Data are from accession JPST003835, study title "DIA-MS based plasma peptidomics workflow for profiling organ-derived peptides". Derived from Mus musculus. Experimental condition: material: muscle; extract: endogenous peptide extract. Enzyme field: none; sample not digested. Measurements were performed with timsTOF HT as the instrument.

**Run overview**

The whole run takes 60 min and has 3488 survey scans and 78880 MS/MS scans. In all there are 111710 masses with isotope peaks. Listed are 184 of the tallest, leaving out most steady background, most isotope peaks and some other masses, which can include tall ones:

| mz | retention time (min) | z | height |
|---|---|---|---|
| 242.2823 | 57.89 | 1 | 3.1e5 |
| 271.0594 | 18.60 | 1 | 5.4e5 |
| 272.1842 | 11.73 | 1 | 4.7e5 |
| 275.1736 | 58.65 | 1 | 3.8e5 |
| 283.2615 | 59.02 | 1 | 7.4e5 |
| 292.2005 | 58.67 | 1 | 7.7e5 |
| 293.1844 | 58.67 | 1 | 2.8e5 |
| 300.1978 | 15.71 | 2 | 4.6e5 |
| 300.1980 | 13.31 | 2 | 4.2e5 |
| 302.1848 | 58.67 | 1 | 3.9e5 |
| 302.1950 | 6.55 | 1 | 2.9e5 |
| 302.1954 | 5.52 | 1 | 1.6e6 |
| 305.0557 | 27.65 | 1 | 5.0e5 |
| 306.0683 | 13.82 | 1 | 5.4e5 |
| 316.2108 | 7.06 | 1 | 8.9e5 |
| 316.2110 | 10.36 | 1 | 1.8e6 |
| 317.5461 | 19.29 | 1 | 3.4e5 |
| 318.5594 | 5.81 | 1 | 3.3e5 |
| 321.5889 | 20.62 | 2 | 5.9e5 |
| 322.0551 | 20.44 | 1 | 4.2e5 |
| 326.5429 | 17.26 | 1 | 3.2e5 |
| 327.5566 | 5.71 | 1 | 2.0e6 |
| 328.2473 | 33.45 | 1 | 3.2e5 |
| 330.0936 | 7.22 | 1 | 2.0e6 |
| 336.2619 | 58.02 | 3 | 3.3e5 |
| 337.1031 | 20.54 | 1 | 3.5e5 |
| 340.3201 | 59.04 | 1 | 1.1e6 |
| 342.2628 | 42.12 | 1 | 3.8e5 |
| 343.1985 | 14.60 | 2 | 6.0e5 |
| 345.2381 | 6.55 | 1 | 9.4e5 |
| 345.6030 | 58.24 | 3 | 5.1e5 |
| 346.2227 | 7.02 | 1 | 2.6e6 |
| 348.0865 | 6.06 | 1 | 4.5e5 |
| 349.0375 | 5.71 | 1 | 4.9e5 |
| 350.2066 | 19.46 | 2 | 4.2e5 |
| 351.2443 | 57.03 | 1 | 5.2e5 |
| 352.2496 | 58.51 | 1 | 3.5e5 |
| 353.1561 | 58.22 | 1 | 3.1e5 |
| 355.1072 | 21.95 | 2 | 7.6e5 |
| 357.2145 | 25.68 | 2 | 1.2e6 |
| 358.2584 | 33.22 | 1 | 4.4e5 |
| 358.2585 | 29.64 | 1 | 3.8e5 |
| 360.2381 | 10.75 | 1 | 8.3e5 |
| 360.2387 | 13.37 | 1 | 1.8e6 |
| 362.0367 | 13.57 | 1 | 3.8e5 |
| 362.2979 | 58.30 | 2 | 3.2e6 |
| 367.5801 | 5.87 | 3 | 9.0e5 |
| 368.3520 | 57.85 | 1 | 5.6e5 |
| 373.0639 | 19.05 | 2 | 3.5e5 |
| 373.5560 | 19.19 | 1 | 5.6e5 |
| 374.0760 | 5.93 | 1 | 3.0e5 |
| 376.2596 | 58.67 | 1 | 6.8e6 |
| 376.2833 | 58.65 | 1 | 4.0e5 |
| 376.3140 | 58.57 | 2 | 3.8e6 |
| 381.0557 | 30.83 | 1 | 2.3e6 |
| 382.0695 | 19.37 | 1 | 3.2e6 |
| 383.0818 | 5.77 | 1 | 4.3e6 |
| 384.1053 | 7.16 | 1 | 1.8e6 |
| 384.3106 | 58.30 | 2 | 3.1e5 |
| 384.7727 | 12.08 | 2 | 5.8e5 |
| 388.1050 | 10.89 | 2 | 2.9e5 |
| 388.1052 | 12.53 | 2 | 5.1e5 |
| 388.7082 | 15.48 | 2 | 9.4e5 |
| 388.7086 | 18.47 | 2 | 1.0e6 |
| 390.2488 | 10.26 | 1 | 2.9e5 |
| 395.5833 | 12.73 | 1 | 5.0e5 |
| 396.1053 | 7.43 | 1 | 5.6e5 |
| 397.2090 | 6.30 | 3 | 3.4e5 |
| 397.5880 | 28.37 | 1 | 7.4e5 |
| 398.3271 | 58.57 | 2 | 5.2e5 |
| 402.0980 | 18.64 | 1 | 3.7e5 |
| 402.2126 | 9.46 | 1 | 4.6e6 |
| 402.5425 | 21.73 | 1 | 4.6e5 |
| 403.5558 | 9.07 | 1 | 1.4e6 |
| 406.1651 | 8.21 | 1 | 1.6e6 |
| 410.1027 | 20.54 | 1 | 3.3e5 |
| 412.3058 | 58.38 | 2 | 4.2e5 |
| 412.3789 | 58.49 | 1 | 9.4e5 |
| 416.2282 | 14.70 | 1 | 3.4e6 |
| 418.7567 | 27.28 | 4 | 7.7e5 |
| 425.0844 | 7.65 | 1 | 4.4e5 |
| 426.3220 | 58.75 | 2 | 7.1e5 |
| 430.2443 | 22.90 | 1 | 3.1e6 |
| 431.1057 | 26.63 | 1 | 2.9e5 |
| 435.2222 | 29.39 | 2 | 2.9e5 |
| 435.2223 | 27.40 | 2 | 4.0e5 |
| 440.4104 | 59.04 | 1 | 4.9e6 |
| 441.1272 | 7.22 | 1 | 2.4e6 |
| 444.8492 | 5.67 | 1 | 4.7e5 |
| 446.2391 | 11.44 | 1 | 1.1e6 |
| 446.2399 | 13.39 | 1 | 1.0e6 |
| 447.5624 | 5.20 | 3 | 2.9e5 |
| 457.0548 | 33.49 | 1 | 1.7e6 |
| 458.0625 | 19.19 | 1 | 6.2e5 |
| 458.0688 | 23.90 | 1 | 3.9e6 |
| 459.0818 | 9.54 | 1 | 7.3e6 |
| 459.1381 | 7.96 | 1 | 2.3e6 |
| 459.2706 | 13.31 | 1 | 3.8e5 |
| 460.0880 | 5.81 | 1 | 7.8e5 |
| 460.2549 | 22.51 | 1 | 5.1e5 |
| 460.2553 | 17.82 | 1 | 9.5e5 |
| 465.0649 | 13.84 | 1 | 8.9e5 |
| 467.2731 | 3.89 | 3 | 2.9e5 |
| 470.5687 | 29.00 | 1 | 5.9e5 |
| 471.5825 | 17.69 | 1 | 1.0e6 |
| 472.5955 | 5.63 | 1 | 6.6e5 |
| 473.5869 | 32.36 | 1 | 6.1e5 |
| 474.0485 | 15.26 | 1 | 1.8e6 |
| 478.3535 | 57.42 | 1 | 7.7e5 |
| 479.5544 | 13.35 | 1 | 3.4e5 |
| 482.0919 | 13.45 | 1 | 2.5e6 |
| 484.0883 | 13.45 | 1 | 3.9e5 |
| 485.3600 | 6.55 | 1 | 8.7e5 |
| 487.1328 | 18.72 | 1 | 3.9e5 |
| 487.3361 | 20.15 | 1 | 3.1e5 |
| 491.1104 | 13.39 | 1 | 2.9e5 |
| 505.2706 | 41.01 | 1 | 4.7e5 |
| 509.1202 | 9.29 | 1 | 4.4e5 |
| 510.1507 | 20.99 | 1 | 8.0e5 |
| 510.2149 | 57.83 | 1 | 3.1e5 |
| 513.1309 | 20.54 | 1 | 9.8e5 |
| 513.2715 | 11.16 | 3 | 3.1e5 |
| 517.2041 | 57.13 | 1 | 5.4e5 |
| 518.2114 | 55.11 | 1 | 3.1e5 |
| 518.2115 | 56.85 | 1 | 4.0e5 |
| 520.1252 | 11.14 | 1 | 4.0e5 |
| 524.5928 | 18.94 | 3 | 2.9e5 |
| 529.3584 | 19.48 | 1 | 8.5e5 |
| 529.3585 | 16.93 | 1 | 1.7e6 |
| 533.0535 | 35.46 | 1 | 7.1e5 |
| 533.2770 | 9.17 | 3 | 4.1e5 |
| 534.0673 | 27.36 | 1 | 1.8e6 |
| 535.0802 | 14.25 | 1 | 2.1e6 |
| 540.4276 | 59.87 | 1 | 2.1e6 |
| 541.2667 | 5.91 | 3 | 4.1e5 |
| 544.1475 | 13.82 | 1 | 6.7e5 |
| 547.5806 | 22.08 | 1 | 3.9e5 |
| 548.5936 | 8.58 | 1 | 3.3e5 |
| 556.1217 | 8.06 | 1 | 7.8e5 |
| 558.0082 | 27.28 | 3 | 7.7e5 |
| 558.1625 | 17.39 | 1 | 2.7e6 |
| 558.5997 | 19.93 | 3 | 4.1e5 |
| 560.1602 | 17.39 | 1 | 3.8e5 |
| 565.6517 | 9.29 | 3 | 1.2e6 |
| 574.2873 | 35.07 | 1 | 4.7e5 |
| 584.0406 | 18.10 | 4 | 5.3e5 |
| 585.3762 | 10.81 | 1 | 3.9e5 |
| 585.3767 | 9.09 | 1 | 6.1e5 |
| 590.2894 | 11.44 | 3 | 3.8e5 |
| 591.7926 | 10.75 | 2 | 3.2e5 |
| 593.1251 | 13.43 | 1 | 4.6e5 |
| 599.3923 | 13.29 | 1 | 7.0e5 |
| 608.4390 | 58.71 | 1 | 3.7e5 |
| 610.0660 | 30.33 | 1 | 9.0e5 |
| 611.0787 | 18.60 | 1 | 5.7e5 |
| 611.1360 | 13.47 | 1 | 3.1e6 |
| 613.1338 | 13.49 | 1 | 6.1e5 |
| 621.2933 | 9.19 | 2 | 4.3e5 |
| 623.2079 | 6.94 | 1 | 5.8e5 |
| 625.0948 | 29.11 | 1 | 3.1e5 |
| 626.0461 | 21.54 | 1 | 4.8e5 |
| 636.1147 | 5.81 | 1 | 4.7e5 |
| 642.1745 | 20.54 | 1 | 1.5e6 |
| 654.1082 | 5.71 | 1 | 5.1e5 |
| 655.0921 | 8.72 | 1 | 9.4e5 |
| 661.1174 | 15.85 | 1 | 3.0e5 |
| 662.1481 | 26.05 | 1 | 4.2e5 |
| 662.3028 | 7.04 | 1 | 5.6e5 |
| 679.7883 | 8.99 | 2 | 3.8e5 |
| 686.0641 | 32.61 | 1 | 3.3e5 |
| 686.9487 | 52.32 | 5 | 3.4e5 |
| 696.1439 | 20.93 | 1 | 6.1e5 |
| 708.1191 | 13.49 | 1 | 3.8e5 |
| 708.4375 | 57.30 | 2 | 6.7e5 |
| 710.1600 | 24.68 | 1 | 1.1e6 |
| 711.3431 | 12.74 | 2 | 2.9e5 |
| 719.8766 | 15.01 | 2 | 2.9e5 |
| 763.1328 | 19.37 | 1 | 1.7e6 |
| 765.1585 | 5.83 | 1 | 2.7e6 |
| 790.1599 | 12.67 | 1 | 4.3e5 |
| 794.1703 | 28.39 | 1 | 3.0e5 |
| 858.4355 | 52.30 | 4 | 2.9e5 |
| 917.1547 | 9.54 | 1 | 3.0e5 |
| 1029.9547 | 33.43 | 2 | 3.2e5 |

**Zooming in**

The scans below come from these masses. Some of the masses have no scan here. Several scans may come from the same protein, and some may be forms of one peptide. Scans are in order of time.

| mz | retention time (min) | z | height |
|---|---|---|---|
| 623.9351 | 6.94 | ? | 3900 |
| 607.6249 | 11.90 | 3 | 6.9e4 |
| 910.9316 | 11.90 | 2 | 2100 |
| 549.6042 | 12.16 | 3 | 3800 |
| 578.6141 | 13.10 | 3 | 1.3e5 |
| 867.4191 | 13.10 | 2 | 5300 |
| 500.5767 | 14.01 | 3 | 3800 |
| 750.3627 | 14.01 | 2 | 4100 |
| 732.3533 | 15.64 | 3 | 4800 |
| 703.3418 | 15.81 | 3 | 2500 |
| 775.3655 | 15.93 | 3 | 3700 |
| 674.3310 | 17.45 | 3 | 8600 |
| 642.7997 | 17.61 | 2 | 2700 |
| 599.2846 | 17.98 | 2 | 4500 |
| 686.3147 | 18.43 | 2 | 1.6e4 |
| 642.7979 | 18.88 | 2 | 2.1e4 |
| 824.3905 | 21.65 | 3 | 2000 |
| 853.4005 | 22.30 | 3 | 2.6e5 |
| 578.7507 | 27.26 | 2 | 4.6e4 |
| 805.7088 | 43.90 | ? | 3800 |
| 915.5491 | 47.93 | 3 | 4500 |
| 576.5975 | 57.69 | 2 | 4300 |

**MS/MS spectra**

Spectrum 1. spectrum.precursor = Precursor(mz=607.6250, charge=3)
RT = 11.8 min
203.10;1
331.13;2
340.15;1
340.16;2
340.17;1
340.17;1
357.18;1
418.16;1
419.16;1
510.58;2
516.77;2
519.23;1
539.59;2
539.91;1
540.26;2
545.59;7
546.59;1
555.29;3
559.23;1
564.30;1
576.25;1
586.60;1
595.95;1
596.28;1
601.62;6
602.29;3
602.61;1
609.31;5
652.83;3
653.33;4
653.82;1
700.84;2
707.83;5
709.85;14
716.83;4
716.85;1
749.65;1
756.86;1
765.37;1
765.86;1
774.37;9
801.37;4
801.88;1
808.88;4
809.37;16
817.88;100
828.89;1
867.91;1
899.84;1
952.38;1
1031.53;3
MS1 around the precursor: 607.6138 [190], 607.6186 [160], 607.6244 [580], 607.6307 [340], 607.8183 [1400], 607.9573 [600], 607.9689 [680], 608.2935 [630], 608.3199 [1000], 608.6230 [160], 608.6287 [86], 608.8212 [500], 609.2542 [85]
Peak identities:
mz,ion
203.10,y2
340.16,y3
555.29,y5
1031.53,y9
609.31,y10^2
652.83,y11^2
709.85,y12^2
774.37,y13^2
817.88,y14^2
545.59,y14^3
700.84,y12-H2O^2
765.37,y13-H2O^2
765.86,y13-NH3^2
808.88,y14-H2O^2
809.37,y14-NH3^2
801.37,b14-NH3^2
601.62,prec-H2O^3
331.13,int(SEN)
418.16,int(SENS)
653.33,y11^2 isotope
What it could be:
1) SVSENSWSNFKSKHPS | 0.99
Protein: Seminal vesicle secretory protein 5 (Svs5, P30933)

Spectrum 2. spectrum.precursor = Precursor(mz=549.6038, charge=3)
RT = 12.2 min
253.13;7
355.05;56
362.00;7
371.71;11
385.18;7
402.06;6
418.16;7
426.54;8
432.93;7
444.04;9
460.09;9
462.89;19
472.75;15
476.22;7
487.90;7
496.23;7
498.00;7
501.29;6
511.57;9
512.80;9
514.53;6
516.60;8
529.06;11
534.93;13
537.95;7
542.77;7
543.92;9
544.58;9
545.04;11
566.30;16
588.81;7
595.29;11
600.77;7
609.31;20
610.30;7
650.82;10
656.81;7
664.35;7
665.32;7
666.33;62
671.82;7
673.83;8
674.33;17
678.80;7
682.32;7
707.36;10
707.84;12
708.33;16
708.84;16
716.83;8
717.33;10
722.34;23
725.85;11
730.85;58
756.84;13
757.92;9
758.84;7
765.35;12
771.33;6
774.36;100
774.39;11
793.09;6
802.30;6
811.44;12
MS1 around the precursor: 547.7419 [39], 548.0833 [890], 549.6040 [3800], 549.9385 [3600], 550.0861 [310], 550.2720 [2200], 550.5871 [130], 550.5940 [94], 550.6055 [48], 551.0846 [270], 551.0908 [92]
Peak identities:
mz,ion
253.13,y2
472.75,y8^2
609.31,y10^2
666.33,y11^2
730.85,y12^2
774.36,y13^2
765.35,y13-H2O^2
543.92,prec-NH3^3
418.16,int(SENS)
What it could be:
1) VSENSWSNFKSKHP | 0.90
Protein: Seminal vesicle secretory protein 5 (Svs5, P30933)

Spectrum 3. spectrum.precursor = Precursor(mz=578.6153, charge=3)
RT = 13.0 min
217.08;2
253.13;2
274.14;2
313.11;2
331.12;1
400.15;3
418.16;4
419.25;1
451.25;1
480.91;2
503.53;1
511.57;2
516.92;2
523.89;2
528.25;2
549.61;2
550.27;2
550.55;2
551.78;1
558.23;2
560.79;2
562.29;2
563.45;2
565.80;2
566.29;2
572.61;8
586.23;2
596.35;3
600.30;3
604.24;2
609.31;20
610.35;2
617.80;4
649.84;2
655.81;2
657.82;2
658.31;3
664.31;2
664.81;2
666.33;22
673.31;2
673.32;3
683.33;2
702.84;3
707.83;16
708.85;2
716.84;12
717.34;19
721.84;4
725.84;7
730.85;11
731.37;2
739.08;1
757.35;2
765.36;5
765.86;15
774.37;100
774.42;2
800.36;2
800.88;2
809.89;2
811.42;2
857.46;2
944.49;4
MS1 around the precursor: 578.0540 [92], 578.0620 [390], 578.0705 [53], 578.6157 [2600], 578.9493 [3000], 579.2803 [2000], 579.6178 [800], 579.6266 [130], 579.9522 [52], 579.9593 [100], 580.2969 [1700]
Against scan 1, this peptide measures about 87.03 Da lighter. Moved by the same mass, divided by the ion's charge: that scan's y3 to 253.13 (y2 here), y9 to 944.49 (y8 here), y10^2 to 565.80 (y9^2 here), y11^2 to 609.31 (y10^2 here), y12^2 to 666.33 (y11^2 here).
Peak identities:
mz,ion
253.13,y2
596.35,y5
857.46,y7
944.49,y8
565.80,y9^2
609.31,y10^2
666.33,y11^2
730.85,y12^2
774.37,y13^2
549.61,y14^3
274.14,b3
809.89,b14^2
600.30,y10-H2O^2
657.82,y11-NH3^2
721.84,y12-H2O^2
765.36,y13-H2O^2
765.86,y13-NH3^2
800.88,b14-H2O^2
572.61,prec-H2O^3
313.11,int(SEN-H2O)
331.12,int(SEN)
418.16,int(SENS)
What it could be:
1) SVSENSWSNFKSKHP | 0.99
Protein: Seminal vesicle secretory protein 5 (Svs5, P30933)

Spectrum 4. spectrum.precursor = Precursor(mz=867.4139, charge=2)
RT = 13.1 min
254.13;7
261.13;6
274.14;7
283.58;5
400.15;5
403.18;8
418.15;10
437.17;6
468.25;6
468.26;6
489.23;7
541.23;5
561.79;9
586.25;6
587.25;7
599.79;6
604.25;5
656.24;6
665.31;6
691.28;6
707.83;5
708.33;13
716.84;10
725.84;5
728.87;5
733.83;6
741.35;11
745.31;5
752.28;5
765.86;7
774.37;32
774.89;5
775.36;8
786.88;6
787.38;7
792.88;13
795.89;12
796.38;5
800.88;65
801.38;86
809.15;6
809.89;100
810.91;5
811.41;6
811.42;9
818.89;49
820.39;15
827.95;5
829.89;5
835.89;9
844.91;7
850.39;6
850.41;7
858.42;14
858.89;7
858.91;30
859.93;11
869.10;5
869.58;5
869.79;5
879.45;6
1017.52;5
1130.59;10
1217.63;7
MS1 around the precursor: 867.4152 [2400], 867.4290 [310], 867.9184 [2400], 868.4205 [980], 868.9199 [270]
The same neutral mass as scan 3, in a different charge state and at about the same time. The peaks in common include that scan's b3, b14^2 and y13^2.
Peak identities:
mz,ion
468.26,y4
1130.59,y9
1217.63,y10
774.37,y13^2
274.14,b3
403.18,b4
604.25,b6
741.35,b13^2
809.89,b14^2
765.86,y13-NH3^2
586.25,b6-H2O
800.88,b14-H2O^2
801.38,b14-NH3^2
858.42,prec-H2O^2
858.91,prec-NH3^2
418.15,int(SENS)
What it could be:
1) SVSENSWSNFKSKHP | 0.99
Protein: Seminal vesicle secretory protein 5 (Svs5, P30933)

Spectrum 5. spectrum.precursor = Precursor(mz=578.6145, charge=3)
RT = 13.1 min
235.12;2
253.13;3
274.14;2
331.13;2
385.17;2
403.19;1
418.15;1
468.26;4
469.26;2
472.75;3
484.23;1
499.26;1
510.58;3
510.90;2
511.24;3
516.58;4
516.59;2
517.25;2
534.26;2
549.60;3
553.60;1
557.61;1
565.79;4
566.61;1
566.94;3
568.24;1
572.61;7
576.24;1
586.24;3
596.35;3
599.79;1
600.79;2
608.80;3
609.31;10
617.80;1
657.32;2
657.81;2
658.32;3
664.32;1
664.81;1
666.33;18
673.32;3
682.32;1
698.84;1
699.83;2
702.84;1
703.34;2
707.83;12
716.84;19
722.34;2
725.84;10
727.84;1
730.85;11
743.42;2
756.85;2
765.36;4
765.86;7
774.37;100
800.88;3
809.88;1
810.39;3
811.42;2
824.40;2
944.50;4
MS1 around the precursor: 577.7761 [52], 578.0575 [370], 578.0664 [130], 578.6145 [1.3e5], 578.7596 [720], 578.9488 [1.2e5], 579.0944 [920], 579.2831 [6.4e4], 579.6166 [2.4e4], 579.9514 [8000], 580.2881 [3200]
Same precursor as scan 3 and at about the same time. Shared peaks include scan 3's y5, y8, y9^2, y10^2, y11^2, y12^2, y13^2 and y14^3.
Peak identities:
mz,ion
253.13,y2
468.26,y4
596.35,y5
743.42,y6
944.50,y8
472.75,y8^2
565.79,y9^2
609.31,y10^2
666.33,y11^2
730.85,y12^2
774.37,y13^2
516.58,y13^3
549.60,y14^3
274.14,b3
403.19,b4
809.88,b14^2
600.79,y10-NH3^2
657.32,y11-H2O^2
657.81,y11-NH3^2
722.34,y12-NH3^2
765.36,y13-H2O^2
765.86,y13-NH3^2
385.17,b4-H2O
800.88,b14-H2O^2
572.61,prec-H2O^3
331.13,int(SEN)
418.15,int(SENS)
658.32,y11-NH3^2 isotope
What it could be:
1) SVSENSWSNFKSKHP | 0.99
Protein: Seminal vesicle secretory protein 5 (Svs5, P30933)

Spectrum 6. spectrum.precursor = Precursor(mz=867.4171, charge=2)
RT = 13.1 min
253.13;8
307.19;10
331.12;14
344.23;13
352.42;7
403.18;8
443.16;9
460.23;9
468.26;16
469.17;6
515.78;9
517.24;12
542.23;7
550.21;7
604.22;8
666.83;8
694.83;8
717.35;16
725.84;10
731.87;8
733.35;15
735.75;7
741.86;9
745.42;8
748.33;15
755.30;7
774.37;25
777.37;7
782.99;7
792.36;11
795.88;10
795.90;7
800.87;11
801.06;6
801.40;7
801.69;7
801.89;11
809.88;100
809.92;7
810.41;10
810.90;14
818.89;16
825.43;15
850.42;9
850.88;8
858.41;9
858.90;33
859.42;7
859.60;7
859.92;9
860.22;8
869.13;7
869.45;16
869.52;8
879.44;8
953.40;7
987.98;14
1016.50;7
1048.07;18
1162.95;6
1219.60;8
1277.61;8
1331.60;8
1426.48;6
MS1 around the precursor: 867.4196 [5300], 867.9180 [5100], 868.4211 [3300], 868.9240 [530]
The same neutral mass as scan 5, at another charge and at about the same time. Recurring here: that scan's b4, b14^2, y2, y4 and y13^2.
Peak identities:
mz,ion
253.13,y2
468.26,y4
774.37,y13^2
403.18,b4
809.88,b14^2
800.87,b14-H2O^2
858.41,prec-H2O^2
858.90,prec-NH3^2
344.23,int(KSK)
What it could be:
1) SVSENSWSNFKSKHP | 0.90
Protein: Seminal vesicle secretory protein 5 (Svs5, P30933)

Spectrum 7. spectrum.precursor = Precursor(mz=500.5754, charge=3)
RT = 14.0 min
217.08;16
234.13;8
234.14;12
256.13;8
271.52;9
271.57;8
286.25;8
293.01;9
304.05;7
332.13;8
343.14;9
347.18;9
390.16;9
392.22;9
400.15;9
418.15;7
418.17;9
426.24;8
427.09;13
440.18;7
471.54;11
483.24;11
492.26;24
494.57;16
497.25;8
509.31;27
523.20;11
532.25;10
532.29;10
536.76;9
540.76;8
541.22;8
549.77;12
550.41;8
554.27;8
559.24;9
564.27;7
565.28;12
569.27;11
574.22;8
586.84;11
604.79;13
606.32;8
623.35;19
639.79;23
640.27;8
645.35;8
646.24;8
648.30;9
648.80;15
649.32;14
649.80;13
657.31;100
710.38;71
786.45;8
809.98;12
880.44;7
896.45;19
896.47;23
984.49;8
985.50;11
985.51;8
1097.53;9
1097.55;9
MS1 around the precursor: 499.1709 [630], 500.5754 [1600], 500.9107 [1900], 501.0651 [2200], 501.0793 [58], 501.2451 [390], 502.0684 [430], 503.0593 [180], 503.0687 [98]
Compared with scan 5, the neutral mass is about 234.12 Da lighter. Shifted by that mass, divided by the ion's charge: scan 5's y4 to 234.14 (y2 here), y6 to 509.31 (y4 here), y8 to 710.38 (y6 here), y10^2 to 492.26 (y8^2 here), y13^2 to 657.31 (y11^2 here).
Peak identities:
mz,ion
234.14,y2
509.31,y4
623.35,y5
710.38,y6
896.45,y7
492.26,y8^2
1097.55,y9
657.31,y11^2
606.32,y5-NH3
347.18,y6-NH3^2
483.24,y8-H2O^2
540.76,y9-NH3^2
604.79,y10-H2O^2
648.30,y11-H2O^2
648.80,y11-NH3^2
256.13,b3-H2O
494.57,prec-H2O^3
217.08,int(SE)
418.15,int(SENS)
What it could be:
1) SVSENSWSNFKSK | 0.99
Protein: Seminal vesicle secretory protein 5 (Svs5, P30933)

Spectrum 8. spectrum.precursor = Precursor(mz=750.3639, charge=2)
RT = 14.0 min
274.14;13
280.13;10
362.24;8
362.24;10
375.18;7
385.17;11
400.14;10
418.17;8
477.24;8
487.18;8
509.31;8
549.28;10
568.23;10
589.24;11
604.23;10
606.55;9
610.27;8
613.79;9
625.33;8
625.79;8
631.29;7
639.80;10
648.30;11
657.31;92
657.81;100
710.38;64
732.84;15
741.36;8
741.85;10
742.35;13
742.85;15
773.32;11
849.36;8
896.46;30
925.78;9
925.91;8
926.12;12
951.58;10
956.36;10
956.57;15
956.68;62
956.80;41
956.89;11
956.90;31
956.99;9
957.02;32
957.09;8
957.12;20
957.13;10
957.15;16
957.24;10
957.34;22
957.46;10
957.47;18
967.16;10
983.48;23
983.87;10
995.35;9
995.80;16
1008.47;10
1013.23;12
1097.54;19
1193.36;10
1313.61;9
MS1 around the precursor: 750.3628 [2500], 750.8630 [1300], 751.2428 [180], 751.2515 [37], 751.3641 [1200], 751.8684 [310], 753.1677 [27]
Same neutral mass as scan 7, in a different charge state and at about the same time. Shared peaks include that scan's y4, y6, y7, y9 and y11^2.
Peak identities:
mz,ion
362.24,y3
509.31,y4
710.38,y6
896.46,y7
1097.54,y9
549.28,y9^2
613.79,y10^2
1313.61,y11
657.31,y11^2
274.14,b3
648.30,y11-H2O^2
385.17,b4-H2O
741.36,prec-H2O^2
741.85,prec-NH3^2
657.81,y11^2 isotope
742.35,prec-NH3^2 isotope
742.85,prec-NH3^2 2nd isotope
What it could be:
1) SVSENSWSNFKSK | 0.99
Protein: Seminal vesicle secretory protein 5 (Svs5, P30933)

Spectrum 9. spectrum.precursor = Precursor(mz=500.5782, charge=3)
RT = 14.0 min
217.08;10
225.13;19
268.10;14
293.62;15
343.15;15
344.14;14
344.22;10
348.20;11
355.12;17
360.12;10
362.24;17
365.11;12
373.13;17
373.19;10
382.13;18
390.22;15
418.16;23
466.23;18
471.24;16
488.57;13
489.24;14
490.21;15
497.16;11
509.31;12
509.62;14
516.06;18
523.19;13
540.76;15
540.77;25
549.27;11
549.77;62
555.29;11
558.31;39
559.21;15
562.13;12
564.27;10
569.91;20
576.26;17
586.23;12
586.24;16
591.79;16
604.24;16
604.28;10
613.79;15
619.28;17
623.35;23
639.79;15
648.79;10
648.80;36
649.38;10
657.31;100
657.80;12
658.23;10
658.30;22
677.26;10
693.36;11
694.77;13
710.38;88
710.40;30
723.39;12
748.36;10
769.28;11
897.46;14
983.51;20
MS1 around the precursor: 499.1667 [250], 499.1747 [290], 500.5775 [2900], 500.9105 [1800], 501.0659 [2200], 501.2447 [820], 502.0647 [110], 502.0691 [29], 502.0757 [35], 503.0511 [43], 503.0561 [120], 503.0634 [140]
The same neutral mass as scan 8, in a different charge state and at about the same time. Shared peaks include that scan's y3, y4, y6, y9^2, y10^2 and y11^2.
Peak identities:
mz,ion
362.24,y3
509.31,y4
623.35,y5
710.38,y6
983.51,y8
549.27,y9^2
613.79,y10^2
657.31,y11^2
344.22,y3-H2O
693.36,y6-NH3
540.76,y9-NH3^2
648.80,y11-NH3^2
390.22,int(NFK)
418.16,int(SENS)
What it could be:
1) SVSENSWSNFKSK | 0.99
Protein: Seminal vesicle secretory protein 5 (Svs5, P30933)

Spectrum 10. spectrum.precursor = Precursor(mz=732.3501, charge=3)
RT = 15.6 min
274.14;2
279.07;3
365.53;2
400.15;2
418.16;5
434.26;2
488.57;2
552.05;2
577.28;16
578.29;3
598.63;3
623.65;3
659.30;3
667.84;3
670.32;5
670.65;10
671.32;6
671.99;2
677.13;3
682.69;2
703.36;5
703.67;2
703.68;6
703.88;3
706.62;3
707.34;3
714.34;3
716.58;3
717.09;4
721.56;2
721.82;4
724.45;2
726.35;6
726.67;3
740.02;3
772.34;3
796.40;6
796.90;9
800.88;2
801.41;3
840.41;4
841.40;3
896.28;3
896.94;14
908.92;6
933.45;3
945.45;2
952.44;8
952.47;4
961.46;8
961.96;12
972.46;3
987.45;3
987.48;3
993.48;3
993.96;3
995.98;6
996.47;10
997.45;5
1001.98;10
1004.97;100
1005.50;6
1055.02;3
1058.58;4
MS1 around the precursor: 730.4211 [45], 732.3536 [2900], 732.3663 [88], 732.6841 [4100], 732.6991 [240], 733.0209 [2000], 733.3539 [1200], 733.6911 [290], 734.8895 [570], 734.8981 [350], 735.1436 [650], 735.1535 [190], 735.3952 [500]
Against scan 1, this peptide measures about 374.18 Da heavier. Shifted by that mass, divided by the ion's charge: scan 1's y2 to 577.28 (y6 here), y3 to 714.34 (y7 here), y10^2 to 796.40 (y14^2 here), y12^2 to 896.94 (y16^2 here), y13^2 to 961.46 (y17^2 here).
Peak identities:
mz,ion
577.28,y6
714.34,y7
703.36,y13^2
796.40,y14^2
896.94,y16^2
961.46,y17^2
1004.97,y18^2
670.32,y18^3
274.14,b3
945.45,b17^2
1001.98,b18^2
952.44,y17-H2O^2
995.98,y18-H2O^2
996.47,y18-NH3^2
772.34,b7-H2O
800.88,b14-H2O^2
993.48,b18-NH3^2
726.35,prec-H2O^3
726.67,prec-NH3^3
418.16,int(SENS)
670.65,y18^3 isotope
796.90,y14^2 isotope
961.96,y17^2 isotope
What it could be:
1) SVSENSWSNFKSKHPSSISS | 0.90
Protein: Seminal vesicle secretory protein 5 (Svs5, P30933)

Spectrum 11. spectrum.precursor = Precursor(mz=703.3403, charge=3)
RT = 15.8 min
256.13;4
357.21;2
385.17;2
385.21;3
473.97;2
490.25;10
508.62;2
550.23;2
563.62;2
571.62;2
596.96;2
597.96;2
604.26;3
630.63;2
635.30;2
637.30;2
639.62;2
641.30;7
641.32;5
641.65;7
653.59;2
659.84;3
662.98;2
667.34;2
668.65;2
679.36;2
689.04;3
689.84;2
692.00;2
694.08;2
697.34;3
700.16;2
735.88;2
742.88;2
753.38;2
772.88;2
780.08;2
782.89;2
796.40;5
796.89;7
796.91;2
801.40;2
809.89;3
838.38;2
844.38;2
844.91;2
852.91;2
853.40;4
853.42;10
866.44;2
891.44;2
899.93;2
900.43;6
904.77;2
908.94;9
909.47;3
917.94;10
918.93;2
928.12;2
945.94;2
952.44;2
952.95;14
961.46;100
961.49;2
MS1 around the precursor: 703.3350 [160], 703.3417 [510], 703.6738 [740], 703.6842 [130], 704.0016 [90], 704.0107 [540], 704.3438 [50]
Relative to scan 10, the neutral mass is about 87.03 Da lighter. Moved by the same mass, divided by the ion's charge: that scan's y6 to 490.25 (y5 here), y13^2 to 659.84 (y12^2 here), y16^2 to 853.42 (y15^2 here), y17^2 to 917.94 (y16^2 here), y18^2 to 961.46 (y17^2 here).
Peak identities:
mz,ion
490.25,y5
659.84,y12^2
796.40,y14^2
853.42,y15^2
917.94,y16^2
961.46,y17^2
641.30,y17^3
604.26,b6
809.89,b14^2
908.94,y16-H2O^2
952.95,y17-NH3^2
256.13,b3-H2O
385.17,b4-H2O
697.34,prec-H2O^3
385.21,int(PSSI)
796.89,y14^2 isotope
What it could be:
1) SVSENSWSNFKSKHPSSIS | 0.90
Protein: Seminal vesicle secretory protein 5 (Svs5, P30933)

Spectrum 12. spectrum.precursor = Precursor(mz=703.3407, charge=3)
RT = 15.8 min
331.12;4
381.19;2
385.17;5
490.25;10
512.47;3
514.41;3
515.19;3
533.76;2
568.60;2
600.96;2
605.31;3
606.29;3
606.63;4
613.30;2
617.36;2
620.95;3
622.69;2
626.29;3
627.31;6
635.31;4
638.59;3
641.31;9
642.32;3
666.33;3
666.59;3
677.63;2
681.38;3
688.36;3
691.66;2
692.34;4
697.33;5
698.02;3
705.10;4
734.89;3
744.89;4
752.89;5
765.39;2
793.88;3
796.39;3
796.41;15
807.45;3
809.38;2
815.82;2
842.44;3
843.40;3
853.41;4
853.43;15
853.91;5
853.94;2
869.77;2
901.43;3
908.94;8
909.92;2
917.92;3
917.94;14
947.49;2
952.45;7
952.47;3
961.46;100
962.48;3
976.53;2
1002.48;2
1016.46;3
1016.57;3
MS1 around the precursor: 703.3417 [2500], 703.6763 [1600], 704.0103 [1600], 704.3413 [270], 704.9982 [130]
The same precursor as scan 11 and at about the same time. Recurring here: that scan's y5, y14^2, y15^2, y16^2, y17^2 and y17^3.
Peak identities:
mz,ion
490.25,y5
627.31,y6
842.44,y8
752.89,y13^2
796.39,y14^2
853.43,y15^2
917.94,y16^2
961.46,y17^2
641.31,y17^3
908.94,y16-H2O^2
952.45,y17-H2O^2
1002.48,y18-NH3^2
385.17,b4-H2O
697.33,prec-H2O^3
What it could be:
1) SVSENSWSNFKSKHPSSIS | 0.90
Protein: Seminal vesicle secretory protein 5 (Svs5, P30933)

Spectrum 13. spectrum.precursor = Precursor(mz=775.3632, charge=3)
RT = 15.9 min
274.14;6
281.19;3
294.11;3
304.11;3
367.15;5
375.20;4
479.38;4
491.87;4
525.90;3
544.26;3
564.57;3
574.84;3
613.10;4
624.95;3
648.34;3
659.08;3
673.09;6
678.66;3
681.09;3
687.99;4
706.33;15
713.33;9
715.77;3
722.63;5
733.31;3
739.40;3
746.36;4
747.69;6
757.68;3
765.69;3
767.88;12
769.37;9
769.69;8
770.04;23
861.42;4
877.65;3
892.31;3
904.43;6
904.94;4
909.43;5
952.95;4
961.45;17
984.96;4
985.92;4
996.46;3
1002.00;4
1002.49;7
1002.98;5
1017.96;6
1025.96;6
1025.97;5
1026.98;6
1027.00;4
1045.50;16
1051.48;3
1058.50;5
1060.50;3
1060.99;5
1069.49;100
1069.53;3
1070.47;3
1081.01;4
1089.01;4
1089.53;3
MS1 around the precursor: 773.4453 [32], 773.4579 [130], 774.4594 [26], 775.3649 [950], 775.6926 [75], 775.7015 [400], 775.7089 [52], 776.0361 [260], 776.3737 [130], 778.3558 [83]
Relative to scan 10, the neutral mass is about 129.04 Da heavier. Shared peaks include scan 10's b3. Moved by the same mass, divided by the ion's charge: scan 10's y6 to 706.33 (y7 here), y13^2 to 767.88 (y14^2 here), y16^2 to 961.45 (y17^2 here), y17^2 to 1025.97 (y18^2 here), y18^2 to 1069.49 (y19^2 here).
Peak identities:
mz,ion
706.33,y7
1058.50,y10
767.88,y14^2
904.43,y16^2
961.45,y17^2
1025.97,y18^2
1069.49,y19^2
713.33,y19^3
746.36,y20^3
274.14,b3
1045.50,b19^2
1089.01,b20^2
304.11,y3-H2O
952.95,y17-NH3^2
1060.50,y19-H2O^2
1060.99,y19-NH3^2
769.37,prec-H2O^3
769.69,prec-NH3^3
What it could be:
1) SVSENSWSNFKSKHPSSISSE | 0.99
Protein: Seminal vesicle secretory protein 5 (Svs5, P30933)

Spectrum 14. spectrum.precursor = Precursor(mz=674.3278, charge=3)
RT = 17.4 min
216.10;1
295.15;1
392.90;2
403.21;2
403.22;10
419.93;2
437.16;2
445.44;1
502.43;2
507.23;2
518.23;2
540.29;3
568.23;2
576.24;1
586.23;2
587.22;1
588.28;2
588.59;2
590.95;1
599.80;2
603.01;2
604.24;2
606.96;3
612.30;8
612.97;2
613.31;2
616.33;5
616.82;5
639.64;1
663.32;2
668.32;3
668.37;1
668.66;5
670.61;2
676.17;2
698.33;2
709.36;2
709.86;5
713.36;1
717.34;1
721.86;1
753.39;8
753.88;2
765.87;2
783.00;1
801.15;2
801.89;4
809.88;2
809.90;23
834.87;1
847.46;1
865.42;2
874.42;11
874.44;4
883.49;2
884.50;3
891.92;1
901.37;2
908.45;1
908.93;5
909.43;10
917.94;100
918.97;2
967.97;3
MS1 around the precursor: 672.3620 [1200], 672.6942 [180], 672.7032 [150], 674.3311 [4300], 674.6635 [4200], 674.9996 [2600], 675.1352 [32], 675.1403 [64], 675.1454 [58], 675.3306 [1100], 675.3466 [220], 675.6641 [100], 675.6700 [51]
Relative to scan 11, the neutral mass is about 87.04 Da lighter. Recurring here: that scan's b14^2. Shifted by that mass, divided by the ion's charge: that scan's y5 to 403.22 (y4 here), y12^2 to 616.33 (y11^2 here), y15^2 to 809.90 (y14^2 here), y16^2 to 874.42 (y15^2 here), y17^2 to 917.94 (y16^2 here).
Peak identities:
mz,ion
403.22,y4
668.37,y6
883.49,y8
616.33,y11^2
709.36,y12^2
809.90,y14^2
874.42,y15^2
917.94,y16^2
612.30,y16^3
809.88,b14^2
865.42,y15-H2O^2
908.93,y16-H2O^2
909.43,y16-NH3^2
587.22,b6-NH3
668.32,prec-H2O^3
668.66,prec-NH3^3
What it could be:
1) SVSENSWSNFKSKHPSSI | 0.90
Protein: Seminal vesicle secretory protein 5 (Svs5, P30933)

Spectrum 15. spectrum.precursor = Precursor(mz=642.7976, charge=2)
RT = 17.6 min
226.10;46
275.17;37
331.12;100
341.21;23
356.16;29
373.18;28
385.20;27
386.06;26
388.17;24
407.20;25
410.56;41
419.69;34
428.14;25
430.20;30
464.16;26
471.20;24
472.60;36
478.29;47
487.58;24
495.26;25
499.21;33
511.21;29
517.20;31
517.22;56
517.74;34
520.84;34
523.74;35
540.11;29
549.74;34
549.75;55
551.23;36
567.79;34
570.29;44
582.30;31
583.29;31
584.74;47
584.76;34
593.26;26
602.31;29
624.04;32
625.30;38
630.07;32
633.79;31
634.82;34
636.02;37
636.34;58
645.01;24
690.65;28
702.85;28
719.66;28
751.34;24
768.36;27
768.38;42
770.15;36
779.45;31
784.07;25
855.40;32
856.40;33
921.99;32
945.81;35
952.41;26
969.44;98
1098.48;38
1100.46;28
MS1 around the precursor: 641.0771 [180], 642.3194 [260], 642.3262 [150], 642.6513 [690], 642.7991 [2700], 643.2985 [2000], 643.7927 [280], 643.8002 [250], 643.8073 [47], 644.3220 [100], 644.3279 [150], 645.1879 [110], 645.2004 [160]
Relative to scan 9, the neutral mass is about 215.13 Da lighter. Shifted by that mass, divided by the ion's charge: that scan's y6 to 495.26 (y4 here), y8 to 768.36 (y6 here), y11^2 to 549.75 (y9^2 here).
Peak identities:
mz,ion
495.26,y4
582.30,y5
768.36,y6
855.40,y7
969.44,y8
1098.48,y9
549.75,y9^2
593.26,y10^2
430.20,b4
517.22,b5
751.34,y6-NH3
419.69,y7-NH3^2
952.41,y8-NH3
584.74,y10-NH3^2
499.21,b5-H2O
633.79,prec-H2O^2
517.20,int(ENSW)
856.40,y7 isotope
What it could be:
1) VSENSWSNFKS | 0.99
Protein: Seminal vesicle secretory protein 5 (Svs5, P30933)

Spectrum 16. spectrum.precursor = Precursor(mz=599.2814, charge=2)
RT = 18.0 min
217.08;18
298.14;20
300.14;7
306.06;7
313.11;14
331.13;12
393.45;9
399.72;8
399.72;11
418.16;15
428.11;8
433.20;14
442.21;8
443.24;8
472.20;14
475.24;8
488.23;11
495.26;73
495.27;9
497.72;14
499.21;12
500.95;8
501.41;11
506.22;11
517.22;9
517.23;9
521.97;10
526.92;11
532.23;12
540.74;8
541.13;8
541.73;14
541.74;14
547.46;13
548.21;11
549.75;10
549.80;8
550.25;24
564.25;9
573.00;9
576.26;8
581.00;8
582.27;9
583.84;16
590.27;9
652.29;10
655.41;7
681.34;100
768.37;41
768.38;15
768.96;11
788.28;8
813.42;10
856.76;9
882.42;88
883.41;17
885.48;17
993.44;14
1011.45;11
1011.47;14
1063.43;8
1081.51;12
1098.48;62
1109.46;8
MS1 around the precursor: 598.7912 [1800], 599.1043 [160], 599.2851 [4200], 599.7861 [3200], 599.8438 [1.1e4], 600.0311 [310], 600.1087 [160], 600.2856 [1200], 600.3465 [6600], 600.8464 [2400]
Compared with scan 15, this peptide measures about 87.03 Da lighter. Shared peaks include scan 15's b5. Moved by the same mass: that scan's y5 to 495.26 (y4 here), y6 to 681.34 (y5 here), y7 to 768.37 (y6 here), y8 to 882.42 (y7 here), y9 to 1011.45 (y8 here).
Peak identities:
mz,ion
495.26,y4
681.34,y5
768.37,y6
882.42,y7
1011.45,y8
506.22,y8^2
1098.48,y9
549.75,y9^2
517.23,b5
993.44,y8-H2O
497.72,y8-NH3^2
540.74,y9-H2O^2
298.14,b3-H2O
499.21,b5-H2O
590.27,prec-H2O^2
217.08,int(SE)
313.11,int(SEN-H2O)
331.13,int(SEN)
418.16,int(SENS)
What it could be:
1) VSENSWSNFK | 0.99
Protein: Seminal vesicle secretory protein 5 (Svs5, P30933)

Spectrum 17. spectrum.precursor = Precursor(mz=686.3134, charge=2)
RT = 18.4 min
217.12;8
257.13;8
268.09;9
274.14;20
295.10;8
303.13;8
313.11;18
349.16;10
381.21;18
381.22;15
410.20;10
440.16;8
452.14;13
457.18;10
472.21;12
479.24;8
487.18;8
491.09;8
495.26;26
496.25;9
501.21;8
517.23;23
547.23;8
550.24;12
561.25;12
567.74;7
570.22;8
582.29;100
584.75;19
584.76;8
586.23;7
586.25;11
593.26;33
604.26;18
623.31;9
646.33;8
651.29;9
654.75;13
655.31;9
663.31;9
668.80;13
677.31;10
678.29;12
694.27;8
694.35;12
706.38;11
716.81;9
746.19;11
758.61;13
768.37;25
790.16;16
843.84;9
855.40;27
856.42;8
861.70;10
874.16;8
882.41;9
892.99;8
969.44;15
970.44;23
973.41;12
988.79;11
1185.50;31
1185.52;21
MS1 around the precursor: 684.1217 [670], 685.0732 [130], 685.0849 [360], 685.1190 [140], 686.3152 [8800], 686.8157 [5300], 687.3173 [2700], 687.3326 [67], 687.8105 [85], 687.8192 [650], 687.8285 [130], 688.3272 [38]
Against scan 15, this peptide measures about 87.03 Da heavier. Shared peaks include scan 15's y4, y5, y6, y7, y8 and y10^2. Moved by the same mass: that scan's b4 to 517.23 (b5 here), b5 to 604.26 (b6 here), y9 to 1185.52 (y10 here).
Peak identities:
mz,ion
381.21,y3
495.26,y4
582.29,y5
768.37,y6
855.40,y7
969.44,y8
1185.52,y10
593.26,y10^2
274.14,b3
517.23,b5
604.26,b6
217.12,y2-NH3
584.75,y10-NH3^2
586.25,b6-H2O
973.41,b9-H2O
677.31,prec-H2O^2
What it could be:
1) SVSENSWSNFKS | 0.99
Protein: Seminal vesicle secretory protein 5 (Svs5, P30933)

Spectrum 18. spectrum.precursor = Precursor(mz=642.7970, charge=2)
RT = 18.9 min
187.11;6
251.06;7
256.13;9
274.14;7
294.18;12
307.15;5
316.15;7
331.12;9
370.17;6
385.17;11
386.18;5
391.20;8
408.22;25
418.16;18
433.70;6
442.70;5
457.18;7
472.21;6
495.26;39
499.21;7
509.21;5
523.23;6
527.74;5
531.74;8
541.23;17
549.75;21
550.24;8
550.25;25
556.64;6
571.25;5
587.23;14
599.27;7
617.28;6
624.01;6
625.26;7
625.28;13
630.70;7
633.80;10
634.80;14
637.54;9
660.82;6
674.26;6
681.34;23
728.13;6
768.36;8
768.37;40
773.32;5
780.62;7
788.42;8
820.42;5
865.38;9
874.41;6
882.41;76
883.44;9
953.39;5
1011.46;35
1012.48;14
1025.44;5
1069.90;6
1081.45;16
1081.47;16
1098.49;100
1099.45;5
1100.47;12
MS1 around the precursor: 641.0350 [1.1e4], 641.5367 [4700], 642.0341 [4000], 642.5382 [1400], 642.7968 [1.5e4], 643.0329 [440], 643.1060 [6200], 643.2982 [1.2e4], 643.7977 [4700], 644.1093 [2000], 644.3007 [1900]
Relative to scan 16, the neutral mass is about 87.03 Da heavier. The peaks in common include scan 16's y4, y5, y6, y7, y8, y9 and y9^2.
Peak identities:
mz,ion
294.18,y2
408.22,y3
495.26,y4
681.34,y5
768.37,y6
882.41,y7
1011.46,y8
1098.49,y9
549.75,y9^2
599.27,y10^2
187.11,b2
274.14,b3
391.20,y3-NH3
865.38,y7-NH3
1081.47,y9-NH3
541.23,y9-NH3^2
256.13,b3-H2O
385.17,b4-H2O
499.21,b5-H2O
587.23,b6-NH3
773.32,b7-NH3
633.80,prec-H2O^2
316.15,int(VSE)
331.12,int(SEN)
418.16,int(SENS)
550.25,y9^2 isotope
What it could be:
1) SVSENSWSNFK | 0.99
Protein: Seminal vesicle secretory protein 5 (Svs5, P30933)

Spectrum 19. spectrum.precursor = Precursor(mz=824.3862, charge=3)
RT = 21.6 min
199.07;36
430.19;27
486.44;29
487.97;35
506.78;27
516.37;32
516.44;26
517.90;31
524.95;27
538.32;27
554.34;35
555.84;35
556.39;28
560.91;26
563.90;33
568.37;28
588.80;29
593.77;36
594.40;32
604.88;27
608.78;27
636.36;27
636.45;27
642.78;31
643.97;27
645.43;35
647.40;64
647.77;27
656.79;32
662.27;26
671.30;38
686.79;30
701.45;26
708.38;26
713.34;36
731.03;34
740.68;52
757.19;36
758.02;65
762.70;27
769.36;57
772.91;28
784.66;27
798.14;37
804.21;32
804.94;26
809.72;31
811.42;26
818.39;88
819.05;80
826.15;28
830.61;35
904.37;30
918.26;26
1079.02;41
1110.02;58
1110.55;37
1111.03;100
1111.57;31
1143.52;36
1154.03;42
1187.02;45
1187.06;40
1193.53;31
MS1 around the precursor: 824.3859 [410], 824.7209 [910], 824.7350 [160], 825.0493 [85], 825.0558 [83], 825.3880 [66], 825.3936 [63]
Peak identities:
mz,ion
430.19,b4
904.37,b8
1110.02,b20^2
818.39,prec-H2O^3
What it could be:
1) VSENSWSNFKSKHPSSISSESF | 0.45
2) anything else | 0.55
Protein: Seminal vesicle secretory protein 5 (Svs5, P30933), if the peptide is right

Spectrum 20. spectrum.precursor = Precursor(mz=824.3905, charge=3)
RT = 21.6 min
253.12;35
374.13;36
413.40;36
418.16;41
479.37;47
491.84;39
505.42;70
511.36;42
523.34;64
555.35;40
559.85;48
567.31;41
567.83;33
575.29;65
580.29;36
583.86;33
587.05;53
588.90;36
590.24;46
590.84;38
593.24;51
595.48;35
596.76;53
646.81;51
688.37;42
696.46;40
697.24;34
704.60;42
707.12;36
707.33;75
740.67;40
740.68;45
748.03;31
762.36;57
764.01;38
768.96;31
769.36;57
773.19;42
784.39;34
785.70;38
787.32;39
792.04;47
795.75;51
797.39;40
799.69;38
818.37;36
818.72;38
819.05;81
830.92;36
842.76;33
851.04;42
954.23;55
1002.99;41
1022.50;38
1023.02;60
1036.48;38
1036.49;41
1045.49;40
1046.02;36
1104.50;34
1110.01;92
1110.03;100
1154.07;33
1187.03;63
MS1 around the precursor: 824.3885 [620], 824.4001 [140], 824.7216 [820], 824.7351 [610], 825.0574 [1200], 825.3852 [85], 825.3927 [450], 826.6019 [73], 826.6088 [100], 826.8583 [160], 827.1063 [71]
Peak identities:
mz,ion
253.12,y2
646.81,y12^2
784.39,y14^2
1045.49,b19^2
1110.03,b20^2
1036.49,b19-H2O^2
818.37,prec-H2O^3
818.72,prec-NH3^3
What it could be:
1) VSENSWSNFKSKHPSSISSESF | 0.40
2) anything else | 0.60
Protein: Seminal vesicle secretory protein 5 (Svs5, P30933), if the peptide is right

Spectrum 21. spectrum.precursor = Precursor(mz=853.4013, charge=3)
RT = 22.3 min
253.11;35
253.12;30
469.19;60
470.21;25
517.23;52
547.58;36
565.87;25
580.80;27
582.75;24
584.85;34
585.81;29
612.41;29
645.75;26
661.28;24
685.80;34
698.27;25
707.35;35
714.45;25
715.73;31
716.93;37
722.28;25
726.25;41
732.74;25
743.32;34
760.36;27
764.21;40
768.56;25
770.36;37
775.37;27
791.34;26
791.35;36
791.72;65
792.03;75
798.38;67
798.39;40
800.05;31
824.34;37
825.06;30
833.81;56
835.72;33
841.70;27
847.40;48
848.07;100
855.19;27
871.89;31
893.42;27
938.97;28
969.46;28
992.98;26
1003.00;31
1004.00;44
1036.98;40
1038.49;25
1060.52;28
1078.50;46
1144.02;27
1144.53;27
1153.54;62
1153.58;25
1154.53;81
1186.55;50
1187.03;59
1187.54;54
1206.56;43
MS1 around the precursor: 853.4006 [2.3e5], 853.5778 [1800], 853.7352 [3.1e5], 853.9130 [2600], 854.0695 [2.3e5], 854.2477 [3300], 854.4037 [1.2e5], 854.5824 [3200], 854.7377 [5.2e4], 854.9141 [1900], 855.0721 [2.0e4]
Peak identities:
mz,ion
253.12,y2
469.19,y4
1078.50,y19^2
1186.55,y21^2
517.23,b5
1153.54,b21^2
775.37,y14-H2O^2
969.46,y17-NH3^2
893.42,b16-NH3^2
992.98,b18-H2O^2
1036.98,b19-NH3^2
1144.53,b21-H2O^2
847.40,prec-H2O^3
What it could be:
1) SVSENSWSNFKSKHPSSISSESF | 0.60
2) anything else | 0.40
Protein: Seminal vesicle secretory protein 5 (Svs5, P30933), if the peptide is right

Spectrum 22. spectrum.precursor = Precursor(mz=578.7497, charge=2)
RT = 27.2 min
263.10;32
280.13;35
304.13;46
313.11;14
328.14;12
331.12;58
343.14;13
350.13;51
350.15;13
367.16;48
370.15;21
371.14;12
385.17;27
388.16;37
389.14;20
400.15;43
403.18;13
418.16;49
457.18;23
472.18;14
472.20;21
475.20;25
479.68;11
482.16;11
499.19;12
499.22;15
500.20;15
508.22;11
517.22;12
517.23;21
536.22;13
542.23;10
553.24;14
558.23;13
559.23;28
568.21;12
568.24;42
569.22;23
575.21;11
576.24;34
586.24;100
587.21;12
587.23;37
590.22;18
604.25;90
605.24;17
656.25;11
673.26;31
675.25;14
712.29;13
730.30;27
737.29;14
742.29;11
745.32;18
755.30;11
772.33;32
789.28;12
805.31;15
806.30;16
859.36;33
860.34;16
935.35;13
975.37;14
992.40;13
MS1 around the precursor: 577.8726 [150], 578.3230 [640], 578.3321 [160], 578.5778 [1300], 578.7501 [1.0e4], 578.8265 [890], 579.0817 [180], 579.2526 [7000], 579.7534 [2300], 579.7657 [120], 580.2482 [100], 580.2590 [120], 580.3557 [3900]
Compared with scan 18, this peptide measures about 128.09 Da lighter. Moved by the same mass: that scan's y3 to 280.13 (y2 here), y4 to 367.16 (y3 here), y5 to 553.24 (y4 here).
Peak identities:
mz,ion
280.13,y2
367.16,y3
553.24,y4
403.18,b4
517.22,b5
604.25,b6
263.10,y2-NH3
350.13,y3-NH3
536.22,y4-NH3
737.29,y6-NH3
385.17,b4-H2O
499.22,b5-H2O
500.20,b5-NH3
586.24,b6-H2O
587.23,b6-NH3
772.33,b7-H2O
859.36,b8-H2O
860.34,b8-NH3
313.11,int(SEN-H2O)
331.12,int(SEN)
418.16,int(SENS)
What it could be:
1) SVSENSWSNF | 0.99
Protein: Seminal vesicle secretory protein 5 (Svs5, P30933)

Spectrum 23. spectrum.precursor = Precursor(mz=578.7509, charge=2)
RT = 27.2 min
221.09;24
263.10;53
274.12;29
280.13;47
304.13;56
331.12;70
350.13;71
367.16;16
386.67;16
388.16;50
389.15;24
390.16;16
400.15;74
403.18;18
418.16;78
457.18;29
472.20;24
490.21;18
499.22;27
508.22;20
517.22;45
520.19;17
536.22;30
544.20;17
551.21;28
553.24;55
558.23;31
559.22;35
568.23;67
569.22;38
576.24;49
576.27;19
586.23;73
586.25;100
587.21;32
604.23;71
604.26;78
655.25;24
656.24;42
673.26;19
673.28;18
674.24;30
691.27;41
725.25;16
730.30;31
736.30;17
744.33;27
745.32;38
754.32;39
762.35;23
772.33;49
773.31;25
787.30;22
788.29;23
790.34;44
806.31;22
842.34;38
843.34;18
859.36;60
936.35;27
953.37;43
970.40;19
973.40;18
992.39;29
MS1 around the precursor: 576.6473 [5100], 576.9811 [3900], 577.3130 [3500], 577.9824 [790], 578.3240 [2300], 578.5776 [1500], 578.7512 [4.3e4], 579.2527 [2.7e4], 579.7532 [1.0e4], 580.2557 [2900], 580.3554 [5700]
The same precursor as scan 22 and at about the same time. Shared peaks include that scan's b4, b5, b6, y2, y3 and y4.
Peak identities:
mz,ion
280.13,y2
367.16,y3
553.24,y4
754.32,y6
970.40,y8
403.18,b4
517.22,b5
604.26,b6
790.34,b7
263.10,y2-NH3
350.13,y3-NH3
536.22,y4-NH3
736.30,y6-H2O
953.37,y8-NH3
499.22,b5-H2O
586.25,b6-H2O
772.33,b7-H2O
773.31,b7-NH3
859.36,b8-H2O
973.40,b9-H2O
576.27,a6
762.35,a7
331.12,int(SEN)
388.16,int(NSW)
418.16,int(SENS)
What it could be:
1) SVSENSWSNF | 0.99
Protein: Seminal vesicle secretory protein 5 (Svs5, P30933)

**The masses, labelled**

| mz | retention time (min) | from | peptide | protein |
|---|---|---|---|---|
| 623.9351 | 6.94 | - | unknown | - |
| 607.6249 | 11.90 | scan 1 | SVSENSWSNFKSKHPS | Svs5 |
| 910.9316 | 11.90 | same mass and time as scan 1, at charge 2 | SVSENSWSNFKSKHPS | Svs5 |
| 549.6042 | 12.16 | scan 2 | VSENSWSNFKSKHP | Svs5 |
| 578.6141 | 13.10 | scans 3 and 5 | SVSENSWSNFKSKHP | Svs5 |
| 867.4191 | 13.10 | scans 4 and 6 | SVSENSWSNFKSKHP | Svs5 |
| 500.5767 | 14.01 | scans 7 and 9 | SVSENSWSNFKSK | Svs5 |
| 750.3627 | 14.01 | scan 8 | SVSENSWSNFKSK | Svs5 |
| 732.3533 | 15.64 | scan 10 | SVSENSWSNFKSKHPSSISS | Svs5 |
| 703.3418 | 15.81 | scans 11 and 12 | SVSENSWSNFKSKHPSSIS | Svs5 |
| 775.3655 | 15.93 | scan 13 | SVSENSWSNFKSKHPSSISSE | Svs5 |
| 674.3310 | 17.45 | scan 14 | SVSENSWSNFKSKHPSSI | Svs5 |
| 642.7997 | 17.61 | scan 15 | VSENSWSNFKS | Svs5 |
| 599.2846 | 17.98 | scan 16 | VSENSWSNFK | Svs5 |
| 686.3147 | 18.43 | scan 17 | SVSENSWSNFKS | Svs5 |
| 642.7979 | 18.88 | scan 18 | SVSENSWSNFK | Svs5 |
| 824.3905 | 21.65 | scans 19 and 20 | VSENSWSNFKSKHPSSISSESF (only a guess) | Svs5, if the peptide is right |
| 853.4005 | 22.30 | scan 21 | SVSENSWSNFKSKHPSSISSESF (uncertain) | Svs5, if the peptide is right |
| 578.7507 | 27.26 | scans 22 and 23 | SVSENSWSNF | Svs5 |
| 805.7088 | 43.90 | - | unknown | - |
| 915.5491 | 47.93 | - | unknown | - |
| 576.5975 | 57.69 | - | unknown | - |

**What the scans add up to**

- Scans 1, 2, 3, 4, 5, 6, 7, 8, 9, 10, 11, 12, 13, 14, 15, 16, 17, 18, 22 and 23: 13 peptides of Seminal vesicle secretory protein 5 (Svs5, P30933). These scans cover residues 57-77 of its 122 residues. Scans 19, 20 and 21 may belong here too.